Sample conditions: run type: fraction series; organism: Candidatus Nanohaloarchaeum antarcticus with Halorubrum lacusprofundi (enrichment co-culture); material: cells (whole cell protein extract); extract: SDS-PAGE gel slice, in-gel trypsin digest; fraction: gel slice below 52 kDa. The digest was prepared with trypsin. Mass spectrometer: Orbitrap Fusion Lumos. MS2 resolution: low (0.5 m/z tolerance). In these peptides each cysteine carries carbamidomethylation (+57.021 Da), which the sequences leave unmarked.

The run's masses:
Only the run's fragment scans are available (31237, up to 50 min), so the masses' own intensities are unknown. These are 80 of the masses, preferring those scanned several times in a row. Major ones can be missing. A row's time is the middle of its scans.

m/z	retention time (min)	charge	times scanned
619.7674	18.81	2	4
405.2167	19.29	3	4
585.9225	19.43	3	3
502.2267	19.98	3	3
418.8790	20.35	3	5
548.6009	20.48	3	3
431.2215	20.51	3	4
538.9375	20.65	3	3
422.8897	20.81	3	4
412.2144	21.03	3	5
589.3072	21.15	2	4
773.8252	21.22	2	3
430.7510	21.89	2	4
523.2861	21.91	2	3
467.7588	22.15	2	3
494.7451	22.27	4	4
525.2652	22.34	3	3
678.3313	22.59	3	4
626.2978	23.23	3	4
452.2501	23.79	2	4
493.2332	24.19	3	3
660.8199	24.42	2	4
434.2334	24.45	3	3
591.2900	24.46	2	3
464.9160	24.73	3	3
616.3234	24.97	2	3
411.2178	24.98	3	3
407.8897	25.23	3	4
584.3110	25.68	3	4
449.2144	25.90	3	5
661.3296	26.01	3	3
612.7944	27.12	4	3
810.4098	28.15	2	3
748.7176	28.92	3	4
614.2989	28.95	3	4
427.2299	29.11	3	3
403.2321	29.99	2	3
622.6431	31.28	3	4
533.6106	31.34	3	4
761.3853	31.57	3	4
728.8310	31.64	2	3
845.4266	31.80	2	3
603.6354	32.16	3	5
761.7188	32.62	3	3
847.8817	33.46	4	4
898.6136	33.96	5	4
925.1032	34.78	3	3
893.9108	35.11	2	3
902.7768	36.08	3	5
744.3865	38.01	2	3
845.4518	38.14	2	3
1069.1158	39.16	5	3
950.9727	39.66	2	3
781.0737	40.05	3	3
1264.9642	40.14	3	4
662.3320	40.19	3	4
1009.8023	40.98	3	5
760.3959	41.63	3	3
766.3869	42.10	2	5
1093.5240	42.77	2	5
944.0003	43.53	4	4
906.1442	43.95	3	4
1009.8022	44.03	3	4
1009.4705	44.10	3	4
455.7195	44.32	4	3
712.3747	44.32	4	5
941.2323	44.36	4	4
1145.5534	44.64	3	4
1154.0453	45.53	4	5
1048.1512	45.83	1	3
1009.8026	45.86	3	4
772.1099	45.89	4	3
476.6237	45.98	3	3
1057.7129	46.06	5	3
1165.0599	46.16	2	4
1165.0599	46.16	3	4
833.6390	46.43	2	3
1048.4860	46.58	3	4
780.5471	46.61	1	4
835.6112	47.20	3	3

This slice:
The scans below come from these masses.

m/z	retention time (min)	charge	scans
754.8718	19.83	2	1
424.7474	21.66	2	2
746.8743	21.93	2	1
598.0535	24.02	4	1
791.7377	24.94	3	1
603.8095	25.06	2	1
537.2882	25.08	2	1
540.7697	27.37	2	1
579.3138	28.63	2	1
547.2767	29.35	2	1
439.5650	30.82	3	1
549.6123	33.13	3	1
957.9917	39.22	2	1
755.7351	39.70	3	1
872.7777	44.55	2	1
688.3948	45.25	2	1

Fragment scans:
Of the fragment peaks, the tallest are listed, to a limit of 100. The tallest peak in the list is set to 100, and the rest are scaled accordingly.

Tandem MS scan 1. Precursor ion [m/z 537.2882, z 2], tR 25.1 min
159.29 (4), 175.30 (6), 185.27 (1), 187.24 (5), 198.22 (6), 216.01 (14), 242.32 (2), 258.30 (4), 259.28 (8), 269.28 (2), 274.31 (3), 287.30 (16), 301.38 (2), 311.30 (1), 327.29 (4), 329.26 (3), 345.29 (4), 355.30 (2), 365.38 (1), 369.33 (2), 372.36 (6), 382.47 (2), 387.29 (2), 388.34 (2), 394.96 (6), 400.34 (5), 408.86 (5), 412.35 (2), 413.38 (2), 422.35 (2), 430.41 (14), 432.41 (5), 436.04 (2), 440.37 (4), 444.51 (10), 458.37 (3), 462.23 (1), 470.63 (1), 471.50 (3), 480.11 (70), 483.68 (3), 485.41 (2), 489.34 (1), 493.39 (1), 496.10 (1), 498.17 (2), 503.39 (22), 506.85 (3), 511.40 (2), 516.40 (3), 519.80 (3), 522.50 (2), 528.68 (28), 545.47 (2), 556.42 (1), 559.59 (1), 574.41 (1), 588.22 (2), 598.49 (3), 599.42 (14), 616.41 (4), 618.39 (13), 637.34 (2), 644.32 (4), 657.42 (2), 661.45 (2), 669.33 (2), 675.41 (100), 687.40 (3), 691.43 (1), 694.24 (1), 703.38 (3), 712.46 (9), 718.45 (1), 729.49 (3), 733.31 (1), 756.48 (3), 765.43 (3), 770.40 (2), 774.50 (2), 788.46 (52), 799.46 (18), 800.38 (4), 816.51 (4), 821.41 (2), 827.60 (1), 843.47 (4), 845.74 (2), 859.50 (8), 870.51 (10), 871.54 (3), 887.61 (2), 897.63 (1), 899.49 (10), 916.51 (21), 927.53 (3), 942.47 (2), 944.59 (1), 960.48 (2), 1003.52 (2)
Top candidate: EGAATDVVRR
Chance of being right: 85%
Alternative assignments: none close
Explained peaks:
159.29	a2
175.30	y1
187.24	b2
258.30	b3
301.38	a4
329.26	b4
408.86	y7^2
430.41	y3
444.51	y8^2
528.68	parent-H2O^2
545.47	b6
616.41	a7
816.51	y7
899.49	b9

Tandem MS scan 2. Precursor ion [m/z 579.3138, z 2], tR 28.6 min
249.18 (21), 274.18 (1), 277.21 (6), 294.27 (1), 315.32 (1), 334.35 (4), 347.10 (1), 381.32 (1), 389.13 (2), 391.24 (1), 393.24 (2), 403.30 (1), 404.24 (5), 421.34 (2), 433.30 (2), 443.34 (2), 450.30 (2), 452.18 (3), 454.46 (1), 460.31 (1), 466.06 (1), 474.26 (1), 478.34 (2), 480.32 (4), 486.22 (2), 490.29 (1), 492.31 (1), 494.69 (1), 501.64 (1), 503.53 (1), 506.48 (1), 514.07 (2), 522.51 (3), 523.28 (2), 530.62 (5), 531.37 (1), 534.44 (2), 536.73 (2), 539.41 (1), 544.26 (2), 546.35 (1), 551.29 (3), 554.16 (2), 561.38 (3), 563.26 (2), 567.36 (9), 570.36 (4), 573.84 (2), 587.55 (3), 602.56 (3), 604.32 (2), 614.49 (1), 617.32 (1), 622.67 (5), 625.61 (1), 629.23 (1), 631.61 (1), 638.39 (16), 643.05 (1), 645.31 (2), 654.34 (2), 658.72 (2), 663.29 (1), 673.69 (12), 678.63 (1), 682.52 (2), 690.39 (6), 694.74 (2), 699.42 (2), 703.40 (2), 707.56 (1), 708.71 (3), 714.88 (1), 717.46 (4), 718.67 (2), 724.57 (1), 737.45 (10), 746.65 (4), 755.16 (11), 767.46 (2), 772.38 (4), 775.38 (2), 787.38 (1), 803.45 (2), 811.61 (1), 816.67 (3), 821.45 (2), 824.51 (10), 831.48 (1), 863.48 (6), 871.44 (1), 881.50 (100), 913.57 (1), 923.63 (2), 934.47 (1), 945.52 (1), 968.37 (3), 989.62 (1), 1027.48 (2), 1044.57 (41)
Top candidate: IYGSVAYGSIK
Chance of being right: 99%
Alternative assignments: none close
Explained peaks:
249.18	a2
277.21	b2
334.35	b3
404.24	y4
421.34	b4
567.36	y5
570.36	parent-H2O^2
638.39	y6
737.45	y7
824.51	y8
863.48	y9-H2O
881.50	y9
1027.48	y10-NH3
1044.57	y10

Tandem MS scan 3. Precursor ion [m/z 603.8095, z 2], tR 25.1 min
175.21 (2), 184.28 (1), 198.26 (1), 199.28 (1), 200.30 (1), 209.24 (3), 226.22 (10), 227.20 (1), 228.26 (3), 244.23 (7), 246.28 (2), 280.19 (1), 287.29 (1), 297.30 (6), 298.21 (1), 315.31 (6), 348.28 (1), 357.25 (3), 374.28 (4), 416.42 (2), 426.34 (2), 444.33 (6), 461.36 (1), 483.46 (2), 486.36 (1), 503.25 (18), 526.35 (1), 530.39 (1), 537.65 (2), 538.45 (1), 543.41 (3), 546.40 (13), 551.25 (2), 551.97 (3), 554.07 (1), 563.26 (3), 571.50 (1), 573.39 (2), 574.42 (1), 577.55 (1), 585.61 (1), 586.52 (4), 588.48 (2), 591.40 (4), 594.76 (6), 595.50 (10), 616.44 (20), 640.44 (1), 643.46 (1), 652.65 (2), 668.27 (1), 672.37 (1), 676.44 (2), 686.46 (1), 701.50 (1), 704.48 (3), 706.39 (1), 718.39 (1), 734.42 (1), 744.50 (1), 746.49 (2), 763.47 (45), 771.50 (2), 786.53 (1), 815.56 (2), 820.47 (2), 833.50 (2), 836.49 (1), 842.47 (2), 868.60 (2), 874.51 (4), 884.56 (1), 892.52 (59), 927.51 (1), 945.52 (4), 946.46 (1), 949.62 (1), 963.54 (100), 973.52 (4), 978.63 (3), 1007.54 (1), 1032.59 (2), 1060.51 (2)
Top candidate: DKAEFIEQAR
Chance of being right: 99%
Alternative assignments: none close
Explained peaks:
226.22	b2-H2O
228.26	y2-H2O
244.23	b2
297.30	b3-H2O
315.31	b3
357.25	y3-NH3
374.28	y3
426.34	b4-H2O
444.33	b4
503.25	y4
546.40	y9^2
573.39	b5-H2O
591.40	b5
616.44	y5
704.48	b6
763.47	y6
874.51	y7-H2O
892.52	y7
945.52	y8-H2O
946.46	y8-H2O+i
963.54	y8

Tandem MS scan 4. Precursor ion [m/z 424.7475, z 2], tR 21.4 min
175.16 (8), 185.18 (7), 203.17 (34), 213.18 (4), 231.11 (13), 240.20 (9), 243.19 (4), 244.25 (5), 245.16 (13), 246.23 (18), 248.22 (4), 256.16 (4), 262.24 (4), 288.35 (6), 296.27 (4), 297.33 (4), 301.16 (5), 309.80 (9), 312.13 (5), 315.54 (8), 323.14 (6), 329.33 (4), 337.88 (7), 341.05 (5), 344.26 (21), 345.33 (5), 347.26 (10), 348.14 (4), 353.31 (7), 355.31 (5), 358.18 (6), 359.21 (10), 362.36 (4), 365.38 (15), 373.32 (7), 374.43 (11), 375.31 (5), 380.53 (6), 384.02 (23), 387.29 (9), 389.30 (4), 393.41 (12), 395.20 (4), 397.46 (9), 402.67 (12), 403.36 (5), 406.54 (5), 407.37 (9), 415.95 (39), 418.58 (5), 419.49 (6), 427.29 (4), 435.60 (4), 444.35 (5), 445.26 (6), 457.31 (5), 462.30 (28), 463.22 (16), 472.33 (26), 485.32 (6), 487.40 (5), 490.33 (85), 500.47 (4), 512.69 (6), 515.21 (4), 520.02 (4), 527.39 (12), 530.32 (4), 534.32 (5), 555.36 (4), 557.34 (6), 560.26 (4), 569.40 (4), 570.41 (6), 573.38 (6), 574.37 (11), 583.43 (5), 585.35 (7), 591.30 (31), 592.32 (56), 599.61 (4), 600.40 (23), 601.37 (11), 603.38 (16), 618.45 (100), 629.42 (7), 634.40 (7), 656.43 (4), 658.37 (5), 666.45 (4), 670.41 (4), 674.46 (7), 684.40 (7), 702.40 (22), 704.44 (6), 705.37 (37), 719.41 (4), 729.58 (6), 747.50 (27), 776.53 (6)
Top candidate: TEKPFVK
Chance of being right: 95%
Alternative assignments: none close
Explained peaks:
203.17	a2
213.18	b2-H2O
231.11	b2
246.23	y2
309.80	y5^2
359.21	b3
374.43	y6^2
393.41	y3
415.95	parent-H2O^2
490.33	y4
585.35	b5-H2O
603.38	b5
618.45	y5
684.40	b6-H2O
702.40	b6
747.50	y6

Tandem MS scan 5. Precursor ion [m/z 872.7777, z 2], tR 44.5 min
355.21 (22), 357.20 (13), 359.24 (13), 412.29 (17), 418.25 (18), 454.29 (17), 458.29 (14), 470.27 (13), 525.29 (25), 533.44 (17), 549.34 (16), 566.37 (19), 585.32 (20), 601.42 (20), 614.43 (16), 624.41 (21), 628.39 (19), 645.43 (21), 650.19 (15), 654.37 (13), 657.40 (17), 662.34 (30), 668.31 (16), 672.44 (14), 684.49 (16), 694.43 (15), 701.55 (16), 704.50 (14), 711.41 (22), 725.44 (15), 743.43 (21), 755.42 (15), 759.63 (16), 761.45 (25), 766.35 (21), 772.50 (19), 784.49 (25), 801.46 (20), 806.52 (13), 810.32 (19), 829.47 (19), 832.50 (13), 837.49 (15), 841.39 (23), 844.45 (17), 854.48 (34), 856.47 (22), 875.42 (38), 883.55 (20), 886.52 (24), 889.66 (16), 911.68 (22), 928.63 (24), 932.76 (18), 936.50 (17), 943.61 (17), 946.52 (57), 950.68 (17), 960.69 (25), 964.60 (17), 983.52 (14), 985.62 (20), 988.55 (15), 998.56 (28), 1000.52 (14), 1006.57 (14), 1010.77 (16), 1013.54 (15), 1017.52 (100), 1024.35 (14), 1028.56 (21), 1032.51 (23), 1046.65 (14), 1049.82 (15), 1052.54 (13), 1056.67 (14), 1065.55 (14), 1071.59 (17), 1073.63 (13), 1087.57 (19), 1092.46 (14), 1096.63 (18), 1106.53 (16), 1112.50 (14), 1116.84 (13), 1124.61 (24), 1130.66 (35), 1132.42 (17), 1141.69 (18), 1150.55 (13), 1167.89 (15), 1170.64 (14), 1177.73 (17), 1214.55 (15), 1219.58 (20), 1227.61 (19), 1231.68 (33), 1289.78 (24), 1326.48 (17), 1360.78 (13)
Top candidate: unknown

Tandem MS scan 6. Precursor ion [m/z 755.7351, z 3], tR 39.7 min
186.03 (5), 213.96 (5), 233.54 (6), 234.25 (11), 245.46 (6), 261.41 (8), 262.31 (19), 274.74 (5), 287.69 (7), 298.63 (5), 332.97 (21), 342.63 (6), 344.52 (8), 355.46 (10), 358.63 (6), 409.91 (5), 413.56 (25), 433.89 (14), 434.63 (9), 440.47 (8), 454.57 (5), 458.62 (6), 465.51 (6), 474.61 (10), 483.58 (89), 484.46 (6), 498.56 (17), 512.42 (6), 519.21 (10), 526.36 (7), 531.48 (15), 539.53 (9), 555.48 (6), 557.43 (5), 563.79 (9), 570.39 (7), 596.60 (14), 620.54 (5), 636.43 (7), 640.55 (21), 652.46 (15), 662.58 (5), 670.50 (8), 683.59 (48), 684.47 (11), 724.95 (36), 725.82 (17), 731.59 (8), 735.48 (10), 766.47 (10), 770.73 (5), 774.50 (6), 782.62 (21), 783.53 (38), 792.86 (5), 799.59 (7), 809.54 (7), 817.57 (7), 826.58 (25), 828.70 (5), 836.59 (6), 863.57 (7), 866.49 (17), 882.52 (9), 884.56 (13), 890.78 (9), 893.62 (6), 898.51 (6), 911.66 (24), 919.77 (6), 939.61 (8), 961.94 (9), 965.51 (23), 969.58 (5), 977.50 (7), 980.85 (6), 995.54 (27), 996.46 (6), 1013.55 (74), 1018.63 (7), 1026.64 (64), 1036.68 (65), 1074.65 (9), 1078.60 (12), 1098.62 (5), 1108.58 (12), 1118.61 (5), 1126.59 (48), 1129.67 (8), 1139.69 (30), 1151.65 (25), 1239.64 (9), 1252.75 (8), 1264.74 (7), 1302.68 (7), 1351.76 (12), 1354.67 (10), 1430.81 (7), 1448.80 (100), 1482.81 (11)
Top candidate: FLAIGDTVPSIDPLWGEGIHK
Chance of being right: 99%
Alternative assignments: none close
Explained peaks:
261.41	b2
454.57	y4
519.21	y9^2
640.55	y6
724.95	y13^2
774.50	y14^2
799.59	b8-H2O
809.54	y7-NH3
817.57	b8
826.58	y7
882.52	y16^2
939.61	y8
1018.63	y9-H2O
1036.68	y9
1151.65	y10
1264.74	y11
1351.76	y12
1448.80	y13

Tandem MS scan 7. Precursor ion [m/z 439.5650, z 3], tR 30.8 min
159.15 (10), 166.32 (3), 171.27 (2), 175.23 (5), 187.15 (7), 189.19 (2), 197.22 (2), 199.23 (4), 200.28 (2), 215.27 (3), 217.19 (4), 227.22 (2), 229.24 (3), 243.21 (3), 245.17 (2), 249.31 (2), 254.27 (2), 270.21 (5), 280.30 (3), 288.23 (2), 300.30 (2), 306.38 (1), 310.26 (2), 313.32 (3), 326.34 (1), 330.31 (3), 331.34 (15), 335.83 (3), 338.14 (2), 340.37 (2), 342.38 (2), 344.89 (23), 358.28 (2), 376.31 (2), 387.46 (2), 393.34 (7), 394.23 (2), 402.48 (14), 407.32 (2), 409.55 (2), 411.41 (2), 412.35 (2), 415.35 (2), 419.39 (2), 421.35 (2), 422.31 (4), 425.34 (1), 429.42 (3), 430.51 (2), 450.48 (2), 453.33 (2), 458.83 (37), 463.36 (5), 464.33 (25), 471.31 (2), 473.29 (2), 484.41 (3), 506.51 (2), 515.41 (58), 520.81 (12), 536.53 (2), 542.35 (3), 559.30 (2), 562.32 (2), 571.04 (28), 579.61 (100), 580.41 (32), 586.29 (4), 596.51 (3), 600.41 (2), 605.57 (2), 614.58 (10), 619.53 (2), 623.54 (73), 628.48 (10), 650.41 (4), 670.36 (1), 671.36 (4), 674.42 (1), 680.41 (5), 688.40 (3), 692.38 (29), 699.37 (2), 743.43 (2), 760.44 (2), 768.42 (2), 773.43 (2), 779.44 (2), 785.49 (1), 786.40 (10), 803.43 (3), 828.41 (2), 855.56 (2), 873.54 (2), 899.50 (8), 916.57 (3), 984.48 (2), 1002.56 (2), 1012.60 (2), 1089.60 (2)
Top candidate: ASELLDELDRR
Chance of being right: 99%
Alternative assignments: none close
Explained peaks:
159.15	b2
175.23	y1
270.21	b3-H2O
288.23	b3
313.32	y2-H2O
331.34	y2
344.89	y5^2
402.48	y6^2
458.83	y7^2
515.41	y8^2
542.35	y4-NH3
571.04	y9-H2O^2
579.61	y9^2
614.58	y10-H2O^2
623.54	y10^2
688.40	y5
786.40	y6-NH3
803.43	y6
916.57	y7

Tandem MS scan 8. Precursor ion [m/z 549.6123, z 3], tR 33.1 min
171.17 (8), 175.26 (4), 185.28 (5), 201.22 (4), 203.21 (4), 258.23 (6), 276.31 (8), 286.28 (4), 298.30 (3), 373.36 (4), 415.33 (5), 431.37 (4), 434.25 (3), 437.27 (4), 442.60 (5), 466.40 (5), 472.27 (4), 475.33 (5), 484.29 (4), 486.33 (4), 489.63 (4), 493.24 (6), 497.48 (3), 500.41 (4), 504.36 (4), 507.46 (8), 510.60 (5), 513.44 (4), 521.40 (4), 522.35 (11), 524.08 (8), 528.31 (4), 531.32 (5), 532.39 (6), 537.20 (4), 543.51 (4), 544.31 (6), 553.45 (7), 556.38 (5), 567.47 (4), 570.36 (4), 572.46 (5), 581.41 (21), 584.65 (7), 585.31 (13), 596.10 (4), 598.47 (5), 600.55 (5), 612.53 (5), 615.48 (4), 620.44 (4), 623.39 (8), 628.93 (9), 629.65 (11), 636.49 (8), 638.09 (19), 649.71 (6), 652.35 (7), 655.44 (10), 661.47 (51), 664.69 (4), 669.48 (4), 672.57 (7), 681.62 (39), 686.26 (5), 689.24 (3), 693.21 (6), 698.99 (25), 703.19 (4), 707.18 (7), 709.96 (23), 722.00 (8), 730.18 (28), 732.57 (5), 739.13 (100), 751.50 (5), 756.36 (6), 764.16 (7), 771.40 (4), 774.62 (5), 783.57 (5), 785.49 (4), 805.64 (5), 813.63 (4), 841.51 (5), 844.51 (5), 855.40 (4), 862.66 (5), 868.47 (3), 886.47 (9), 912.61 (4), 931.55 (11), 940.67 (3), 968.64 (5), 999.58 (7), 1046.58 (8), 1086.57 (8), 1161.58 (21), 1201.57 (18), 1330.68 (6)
Top candidate: GLDSIDDSLARLDEK
Chance of being right: 99%
Alternative assignments: none close
Explained peaks:
171.17	b2
286.28	b3
466.40	y8^2
504.36	y4
524.08	y9^2
581.41	y10^2
628.93	b12^2 or y11-H2O^2
638.09	y11^2
681.62	y12^2
730.18	y13-H2O^2
739.13	y13^2
844.51	y7
931.55	y8
1046.58	y9
1161.58	y10

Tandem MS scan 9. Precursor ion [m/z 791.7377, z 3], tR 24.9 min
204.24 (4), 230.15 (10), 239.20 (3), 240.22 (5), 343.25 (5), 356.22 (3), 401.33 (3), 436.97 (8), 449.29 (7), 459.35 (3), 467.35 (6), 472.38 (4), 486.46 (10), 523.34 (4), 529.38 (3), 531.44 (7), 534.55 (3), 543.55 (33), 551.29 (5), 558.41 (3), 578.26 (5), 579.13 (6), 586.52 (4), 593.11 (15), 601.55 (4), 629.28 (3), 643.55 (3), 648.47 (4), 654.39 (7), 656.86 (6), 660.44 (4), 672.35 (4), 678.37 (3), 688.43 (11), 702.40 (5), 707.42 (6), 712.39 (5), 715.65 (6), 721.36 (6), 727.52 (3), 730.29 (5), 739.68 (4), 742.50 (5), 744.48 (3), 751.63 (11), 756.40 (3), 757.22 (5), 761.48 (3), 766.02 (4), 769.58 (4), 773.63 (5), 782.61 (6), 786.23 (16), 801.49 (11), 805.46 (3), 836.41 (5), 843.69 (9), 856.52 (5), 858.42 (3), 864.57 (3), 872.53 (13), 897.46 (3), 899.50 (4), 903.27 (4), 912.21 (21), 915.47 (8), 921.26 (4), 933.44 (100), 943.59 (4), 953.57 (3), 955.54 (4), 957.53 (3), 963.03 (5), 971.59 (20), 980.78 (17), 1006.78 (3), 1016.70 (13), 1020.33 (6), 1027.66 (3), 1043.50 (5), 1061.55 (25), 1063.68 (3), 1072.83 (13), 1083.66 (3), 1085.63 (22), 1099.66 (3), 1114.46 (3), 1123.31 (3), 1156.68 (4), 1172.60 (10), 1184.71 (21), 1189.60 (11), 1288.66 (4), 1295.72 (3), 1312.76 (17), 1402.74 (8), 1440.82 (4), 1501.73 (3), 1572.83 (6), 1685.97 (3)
Top candidate: TQIAHHLAVNVQKPEEEGGMGK
Chance of being right: 99%
Alternative assignments: none close
Explained peaks:
204.24	y2
230.15	b2
343.25	b3
449.29	y5
486.46	b9^2
543.55	b10^2
551.29	b5
578.26	y6
593.11	b11^2
656.86	b12^2
660.44	a6
688.43	b6
707.42	y7
751.63	y14^2
769.58	b14^2
801.49	b7
836.41	y8
843.69	y16^2
872.53	b8
912.21	y17^2
915.47	y9-H2O
933.44	y9
953.57	b9-H2O
963.03	b17^2
971.59	b9
980.78	y18^2
1043.50	y10-H2O
1061.55	y10
1072.83	y20^2
1085.63	b10 or b20^2
1172.60	y11-NH3
1184.71	b11
1189.60	y11
1288.66	y12
1295.72	b12-NH3
1312.76	b12
1402.74	y13
1440.82	b13
1501.73	y14
1572.83	y15
1685.97	y16

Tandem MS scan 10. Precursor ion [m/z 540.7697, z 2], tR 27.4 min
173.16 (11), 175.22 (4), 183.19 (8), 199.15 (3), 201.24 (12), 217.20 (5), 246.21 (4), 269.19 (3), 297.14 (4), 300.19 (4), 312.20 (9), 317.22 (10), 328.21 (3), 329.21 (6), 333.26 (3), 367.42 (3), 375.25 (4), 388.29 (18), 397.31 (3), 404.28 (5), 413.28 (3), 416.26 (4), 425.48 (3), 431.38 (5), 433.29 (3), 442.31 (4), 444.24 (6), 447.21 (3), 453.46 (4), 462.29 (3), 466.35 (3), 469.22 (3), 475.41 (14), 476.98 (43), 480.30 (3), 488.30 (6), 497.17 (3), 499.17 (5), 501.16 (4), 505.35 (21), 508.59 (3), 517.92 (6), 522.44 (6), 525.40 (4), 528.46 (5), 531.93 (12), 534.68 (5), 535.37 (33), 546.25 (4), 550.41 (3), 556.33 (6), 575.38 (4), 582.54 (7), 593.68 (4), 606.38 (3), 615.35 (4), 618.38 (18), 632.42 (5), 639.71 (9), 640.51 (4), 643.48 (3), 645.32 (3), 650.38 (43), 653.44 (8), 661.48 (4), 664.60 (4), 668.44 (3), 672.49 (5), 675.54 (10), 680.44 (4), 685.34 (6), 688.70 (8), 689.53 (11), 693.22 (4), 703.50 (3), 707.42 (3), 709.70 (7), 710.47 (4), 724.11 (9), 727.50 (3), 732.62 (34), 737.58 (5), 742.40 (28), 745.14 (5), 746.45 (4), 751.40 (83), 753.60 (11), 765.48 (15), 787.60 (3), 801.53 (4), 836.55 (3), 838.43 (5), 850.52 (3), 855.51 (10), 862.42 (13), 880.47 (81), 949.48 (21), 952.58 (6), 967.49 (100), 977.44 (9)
Top candidate: LSETDFAAAR
Chance of being right: 99%
Alternative assignments: none close
Explained peaks:
173.16	a2
175.22	y1
183.19	b2-H2O
201.24	b2
246.21	y2
300.19	y3-NH3
312.20	b3-H2O
317.22	y3
388.29	y4
413.28	b4-H2O
475.41	y9-H2O^2
531.93	parent-H2O^2
535.37	y5
546.25	b5
632.42	y6-H2O
650.38	y6
746.45	b7-H2O
751.40	y7
862.42	y8-H2O
880.47	y8
949.48	y9-H2O
967.49	y9

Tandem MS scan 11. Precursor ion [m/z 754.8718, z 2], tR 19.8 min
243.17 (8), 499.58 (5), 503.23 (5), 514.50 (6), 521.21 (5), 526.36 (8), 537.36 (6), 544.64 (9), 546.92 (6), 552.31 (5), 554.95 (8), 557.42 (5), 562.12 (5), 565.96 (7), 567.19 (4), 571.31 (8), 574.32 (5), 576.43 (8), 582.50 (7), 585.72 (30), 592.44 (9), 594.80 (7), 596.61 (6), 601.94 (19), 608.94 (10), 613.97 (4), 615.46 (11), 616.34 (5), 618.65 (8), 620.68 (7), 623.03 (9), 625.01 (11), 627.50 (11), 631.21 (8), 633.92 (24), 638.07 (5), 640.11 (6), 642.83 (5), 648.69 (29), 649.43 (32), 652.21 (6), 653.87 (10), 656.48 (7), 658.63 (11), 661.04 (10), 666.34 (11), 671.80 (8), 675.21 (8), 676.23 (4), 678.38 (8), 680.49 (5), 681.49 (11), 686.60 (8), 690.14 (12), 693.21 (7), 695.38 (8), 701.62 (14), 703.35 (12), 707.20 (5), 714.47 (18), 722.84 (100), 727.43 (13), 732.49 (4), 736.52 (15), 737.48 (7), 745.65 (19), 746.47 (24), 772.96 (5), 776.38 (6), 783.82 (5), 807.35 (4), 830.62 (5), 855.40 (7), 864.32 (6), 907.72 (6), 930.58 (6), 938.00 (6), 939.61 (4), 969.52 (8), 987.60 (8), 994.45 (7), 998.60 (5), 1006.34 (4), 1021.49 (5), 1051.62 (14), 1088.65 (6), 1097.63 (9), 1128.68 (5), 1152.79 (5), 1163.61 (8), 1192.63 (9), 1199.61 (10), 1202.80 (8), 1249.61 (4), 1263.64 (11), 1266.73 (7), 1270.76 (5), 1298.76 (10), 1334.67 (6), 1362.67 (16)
Top candidate: LENTGSTM(ox)RGEAVK
Chance of being right: 99%
Alternative assignments: none close
Explained peaks:
243.17	b2
503.23	y5
526.36	y10^2
574.32	a6
625.01	y12-H2O^2
633.92	y12^2
703.35	b7
994.45	y9
1051.62	y10
1192.63	b11
1249.61	y12-NH3
1263.64	b12
1266.73	y12
1334.67	a13
1362.67	b13

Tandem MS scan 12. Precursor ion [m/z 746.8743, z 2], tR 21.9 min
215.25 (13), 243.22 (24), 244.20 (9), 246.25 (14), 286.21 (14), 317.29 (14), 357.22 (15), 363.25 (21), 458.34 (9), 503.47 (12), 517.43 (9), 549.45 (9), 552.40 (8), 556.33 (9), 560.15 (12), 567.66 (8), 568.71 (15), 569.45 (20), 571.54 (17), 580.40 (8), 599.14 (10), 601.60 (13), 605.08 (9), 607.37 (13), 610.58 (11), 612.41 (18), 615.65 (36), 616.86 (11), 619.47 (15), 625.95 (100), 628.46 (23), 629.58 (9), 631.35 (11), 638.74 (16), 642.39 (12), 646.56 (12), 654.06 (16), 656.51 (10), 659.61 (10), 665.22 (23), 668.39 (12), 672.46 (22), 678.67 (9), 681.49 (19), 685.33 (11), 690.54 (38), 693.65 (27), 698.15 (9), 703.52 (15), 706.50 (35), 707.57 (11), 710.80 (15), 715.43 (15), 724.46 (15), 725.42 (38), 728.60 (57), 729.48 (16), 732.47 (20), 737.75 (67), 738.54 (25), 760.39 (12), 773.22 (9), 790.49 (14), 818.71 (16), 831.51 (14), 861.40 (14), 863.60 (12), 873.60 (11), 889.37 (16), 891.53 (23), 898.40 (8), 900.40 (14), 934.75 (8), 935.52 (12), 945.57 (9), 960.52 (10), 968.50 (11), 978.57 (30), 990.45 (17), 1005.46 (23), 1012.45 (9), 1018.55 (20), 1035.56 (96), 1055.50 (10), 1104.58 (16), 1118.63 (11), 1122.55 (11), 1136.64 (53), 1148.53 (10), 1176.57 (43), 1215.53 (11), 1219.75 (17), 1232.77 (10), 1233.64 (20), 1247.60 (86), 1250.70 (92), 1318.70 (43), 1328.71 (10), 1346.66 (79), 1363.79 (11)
Against scan 11, this peptide measures about 16.00 Da lighter. Shared peaks include that scan's b2 and y5. Moved by the same mass: that scan's b11 to 1176.57, b12 to 1247.60, b13 to 1346.66, y9 to 978.57, y10 to 1035.56.
Top candidate: LENTGSTMRGEAVK
Chance of being right: 99%
Alternative assignments: none close
Explained peaks:
215.25	a2
243.22	b2
246.25	y2
317.29	y3
357.22	b3
458.34	b4
503.47	y5
625.95	y12^2
642.39	y6-NH3
685.33	b7-H2O
690.54	y13^2
737.75	parent-H2O^2
790.49	y7
891.53	y8
960.52	y9-H2O
978.57	y9
990.45	b9
1018.55	y10-NH3
1035.56	y10
1118.63	y11-H2O
1136.64	y11
1176.57	b11
1233.64	y12-NH3
1247.60	b12
1250.70	y12
1328.71	b13-H2O
1346.66	b13

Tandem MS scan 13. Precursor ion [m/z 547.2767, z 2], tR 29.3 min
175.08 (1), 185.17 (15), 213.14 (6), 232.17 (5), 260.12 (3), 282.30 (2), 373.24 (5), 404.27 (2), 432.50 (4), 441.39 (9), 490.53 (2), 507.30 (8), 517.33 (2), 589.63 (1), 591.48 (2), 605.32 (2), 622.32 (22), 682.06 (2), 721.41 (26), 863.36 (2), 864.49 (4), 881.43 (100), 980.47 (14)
Top candidate: IVCVDNFAR
Chance of being right: 99%
Alternative assignments: none close
Explained peaks:
175.08	y1
185.17	a2
213.14	b2
373.24	b3
432.50	y7-H2O^2
441.39	y7^2
507.30	y4
605.32	y5-NH3
622.32	y5
721.41	y6
863.36	y7-H2O
864.49	y7-NH3
881.43	y7
980.47	y8

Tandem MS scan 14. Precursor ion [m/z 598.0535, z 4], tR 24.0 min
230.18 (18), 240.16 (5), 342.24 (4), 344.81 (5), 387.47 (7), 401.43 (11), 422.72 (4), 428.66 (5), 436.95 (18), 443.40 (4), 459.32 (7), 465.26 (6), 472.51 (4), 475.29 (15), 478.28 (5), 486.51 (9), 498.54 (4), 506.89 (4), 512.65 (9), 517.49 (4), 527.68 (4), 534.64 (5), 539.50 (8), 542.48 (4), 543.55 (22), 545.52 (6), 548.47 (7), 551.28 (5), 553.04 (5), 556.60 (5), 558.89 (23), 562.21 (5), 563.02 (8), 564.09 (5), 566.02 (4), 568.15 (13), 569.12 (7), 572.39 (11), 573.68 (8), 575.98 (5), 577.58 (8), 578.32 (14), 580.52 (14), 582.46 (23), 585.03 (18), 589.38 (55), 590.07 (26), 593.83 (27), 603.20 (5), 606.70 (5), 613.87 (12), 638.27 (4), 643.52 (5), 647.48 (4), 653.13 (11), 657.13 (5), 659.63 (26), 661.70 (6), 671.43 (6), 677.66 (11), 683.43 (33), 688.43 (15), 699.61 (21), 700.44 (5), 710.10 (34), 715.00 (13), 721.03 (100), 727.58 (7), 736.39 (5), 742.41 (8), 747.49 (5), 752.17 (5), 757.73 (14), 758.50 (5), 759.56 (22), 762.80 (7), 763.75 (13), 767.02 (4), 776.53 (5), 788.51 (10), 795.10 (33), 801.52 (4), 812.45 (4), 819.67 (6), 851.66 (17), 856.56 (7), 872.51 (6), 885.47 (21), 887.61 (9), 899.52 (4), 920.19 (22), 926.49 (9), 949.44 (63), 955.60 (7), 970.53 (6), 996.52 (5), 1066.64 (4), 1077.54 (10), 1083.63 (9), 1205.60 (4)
Compared with scan 9, the neutral mass is about 15.99 Da heavier. Recurring here: that scan's b2, b5, b6, b7, b8, b9^2 and b10^2. Moved by the same mass, divided by the ion's charge: scan 9's y5 to 465.26, y9 to 949.44, y10 to 1077.54, y11 to 1205.60, y14^2 to 759.56.
Top candidate: TQIAHHLAVNVQKPEEEGGM(ox)GK
Chance of being right: 99%
Alternative assignments: none close
Explained peaks:
230.18	b2
401.43	b7^2
436.95	b8^2
465.26	y5
475.29	y9^2 or b13-H2O^3
486.51	b9^2
543.55	b10^2
551.28	b5
568.15	y16^3
593.83	parent-H2O^4
613.87	y17^3
653.13	y12^2
659.63	y18^3
683.43	y19^3
688.43	b6
710.10	y13^2
721.03	b13^2 or y20^3
759.56	y14^2
763.75	y21^3
795.10	y15^2
801.52	b7
851.66	y16^2
872.51	b8
920.19	y17^2
949.44	y9
1077.54	y10
1205.60	y11

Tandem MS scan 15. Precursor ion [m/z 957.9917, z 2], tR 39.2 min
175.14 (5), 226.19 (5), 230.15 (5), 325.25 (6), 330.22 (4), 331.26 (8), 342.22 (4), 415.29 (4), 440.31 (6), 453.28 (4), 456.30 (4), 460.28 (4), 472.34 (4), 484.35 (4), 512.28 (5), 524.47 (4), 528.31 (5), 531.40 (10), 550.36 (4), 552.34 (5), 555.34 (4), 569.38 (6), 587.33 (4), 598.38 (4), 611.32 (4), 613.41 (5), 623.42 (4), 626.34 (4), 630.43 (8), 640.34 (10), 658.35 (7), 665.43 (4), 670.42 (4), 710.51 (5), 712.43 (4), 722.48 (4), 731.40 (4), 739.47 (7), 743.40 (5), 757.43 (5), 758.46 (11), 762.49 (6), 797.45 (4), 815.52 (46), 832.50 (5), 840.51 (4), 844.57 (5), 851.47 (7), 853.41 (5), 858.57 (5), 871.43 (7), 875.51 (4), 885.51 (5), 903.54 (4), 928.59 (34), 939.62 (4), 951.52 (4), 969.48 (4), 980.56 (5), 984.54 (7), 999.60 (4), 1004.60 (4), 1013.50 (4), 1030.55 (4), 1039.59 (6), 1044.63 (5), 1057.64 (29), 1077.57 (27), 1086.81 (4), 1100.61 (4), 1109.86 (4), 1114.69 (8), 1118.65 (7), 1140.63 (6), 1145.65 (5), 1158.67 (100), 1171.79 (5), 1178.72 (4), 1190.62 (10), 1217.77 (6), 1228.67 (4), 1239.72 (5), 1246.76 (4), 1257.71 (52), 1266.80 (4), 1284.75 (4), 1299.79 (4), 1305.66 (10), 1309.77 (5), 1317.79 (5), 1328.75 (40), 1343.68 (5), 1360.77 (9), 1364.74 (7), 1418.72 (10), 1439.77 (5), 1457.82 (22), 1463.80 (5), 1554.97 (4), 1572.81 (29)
Top candidate: GATLDEAVTEIGQVAEGVR
Chance of being right: 99%
Alternative assignments: none close
Explained peaks:
175.14	y1
230.15	b3
325.25	b4-H2O
331.26	y3
440.31	b5-H2O
460.28	y4
531.40	y5
569.38	b6-H2O
587.33	b6
613.41	y6-NH3
640.34	b7-H2O
658.35	b7
739.47	b8-H2O
757.43	b8
758.46	y7
797.45	y8-H2O
815.52	y8
840.51	b9-H2O
858.57	b9
928.59	y9
969.48	b10-H2O
1039.59	y10-H2O
1057.64	y10
1100.61	b11
1158.67	y11
1239.72	y12-H2O
1257.71	y12
1328.75	y13
1439.77	y14-H2O
1457.82	y14
1572.81	y15

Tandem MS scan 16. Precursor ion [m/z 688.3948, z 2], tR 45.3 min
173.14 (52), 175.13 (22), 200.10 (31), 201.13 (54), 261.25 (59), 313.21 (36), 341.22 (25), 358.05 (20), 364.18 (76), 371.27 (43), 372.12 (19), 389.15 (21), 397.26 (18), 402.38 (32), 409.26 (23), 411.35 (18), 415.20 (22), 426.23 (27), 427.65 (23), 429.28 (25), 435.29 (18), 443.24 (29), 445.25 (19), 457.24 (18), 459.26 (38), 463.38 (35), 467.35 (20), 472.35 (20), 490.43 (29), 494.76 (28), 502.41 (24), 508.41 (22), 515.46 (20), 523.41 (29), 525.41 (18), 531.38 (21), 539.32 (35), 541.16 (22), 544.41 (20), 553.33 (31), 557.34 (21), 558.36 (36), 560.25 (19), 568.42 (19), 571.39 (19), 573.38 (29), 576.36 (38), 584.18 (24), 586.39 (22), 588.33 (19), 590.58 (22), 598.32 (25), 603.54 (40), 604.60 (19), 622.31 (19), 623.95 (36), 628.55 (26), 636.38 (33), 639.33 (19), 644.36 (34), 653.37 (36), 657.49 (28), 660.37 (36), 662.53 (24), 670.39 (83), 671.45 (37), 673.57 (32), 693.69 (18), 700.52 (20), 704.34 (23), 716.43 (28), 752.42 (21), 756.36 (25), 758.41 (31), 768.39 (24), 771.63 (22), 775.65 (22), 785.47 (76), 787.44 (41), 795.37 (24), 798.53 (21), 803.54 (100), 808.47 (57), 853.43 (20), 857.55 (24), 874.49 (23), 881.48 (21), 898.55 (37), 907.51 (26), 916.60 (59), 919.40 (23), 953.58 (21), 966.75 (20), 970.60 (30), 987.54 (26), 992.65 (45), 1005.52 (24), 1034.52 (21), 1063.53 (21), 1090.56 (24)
Top candidate: TVYVLNLLAQLE
Chance of being right: 95%
Alternative assignments: none close
Explained peaks:
173.14	a2
201.13	b2
261.25	y2
364.18	b3
389.15	y3
435.29	a4
443.24	y4-NH3
445.25	b4-H2O
463.38	b4
558.36	b5-H2O
573.38	y5
576.36	b5
785.47	b7-H2O
803.54	b7
898.55	b8-H2O
916.60	b8
987.54	b9

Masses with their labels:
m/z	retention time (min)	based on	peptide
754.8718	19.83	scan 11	LENTGSTM(ox)RGEAVK
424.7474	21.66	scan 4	TEKPFVK
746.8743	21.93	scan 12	LENTGSTMRGEAVK
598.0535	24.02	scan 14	TQIAHHLAVNVQKPEEEGGM(ox)GK
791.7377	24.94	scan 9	TQIAHHLAVNVQKPEEEGGMGK
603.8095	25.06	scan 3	DKAEFIEQAR
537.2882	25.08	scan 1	EGAATDVVRR
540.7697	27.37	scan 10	LSETDFAAAR
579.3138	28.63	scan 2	IYGSVAYGSIK
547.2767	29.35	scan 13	IVCVDNFAR
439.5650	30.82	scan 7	ASELLDELDRR
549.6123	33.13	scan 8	GLDSIDDSLARLDEK
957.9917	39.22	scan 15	GATLDEAVTEIGQVAEGVR
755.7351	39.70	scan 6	FLAIGDTVPSIDPLWGEGIHK
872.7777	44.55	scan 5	not assigned
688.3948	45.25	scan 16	TVYVLNLLAQLE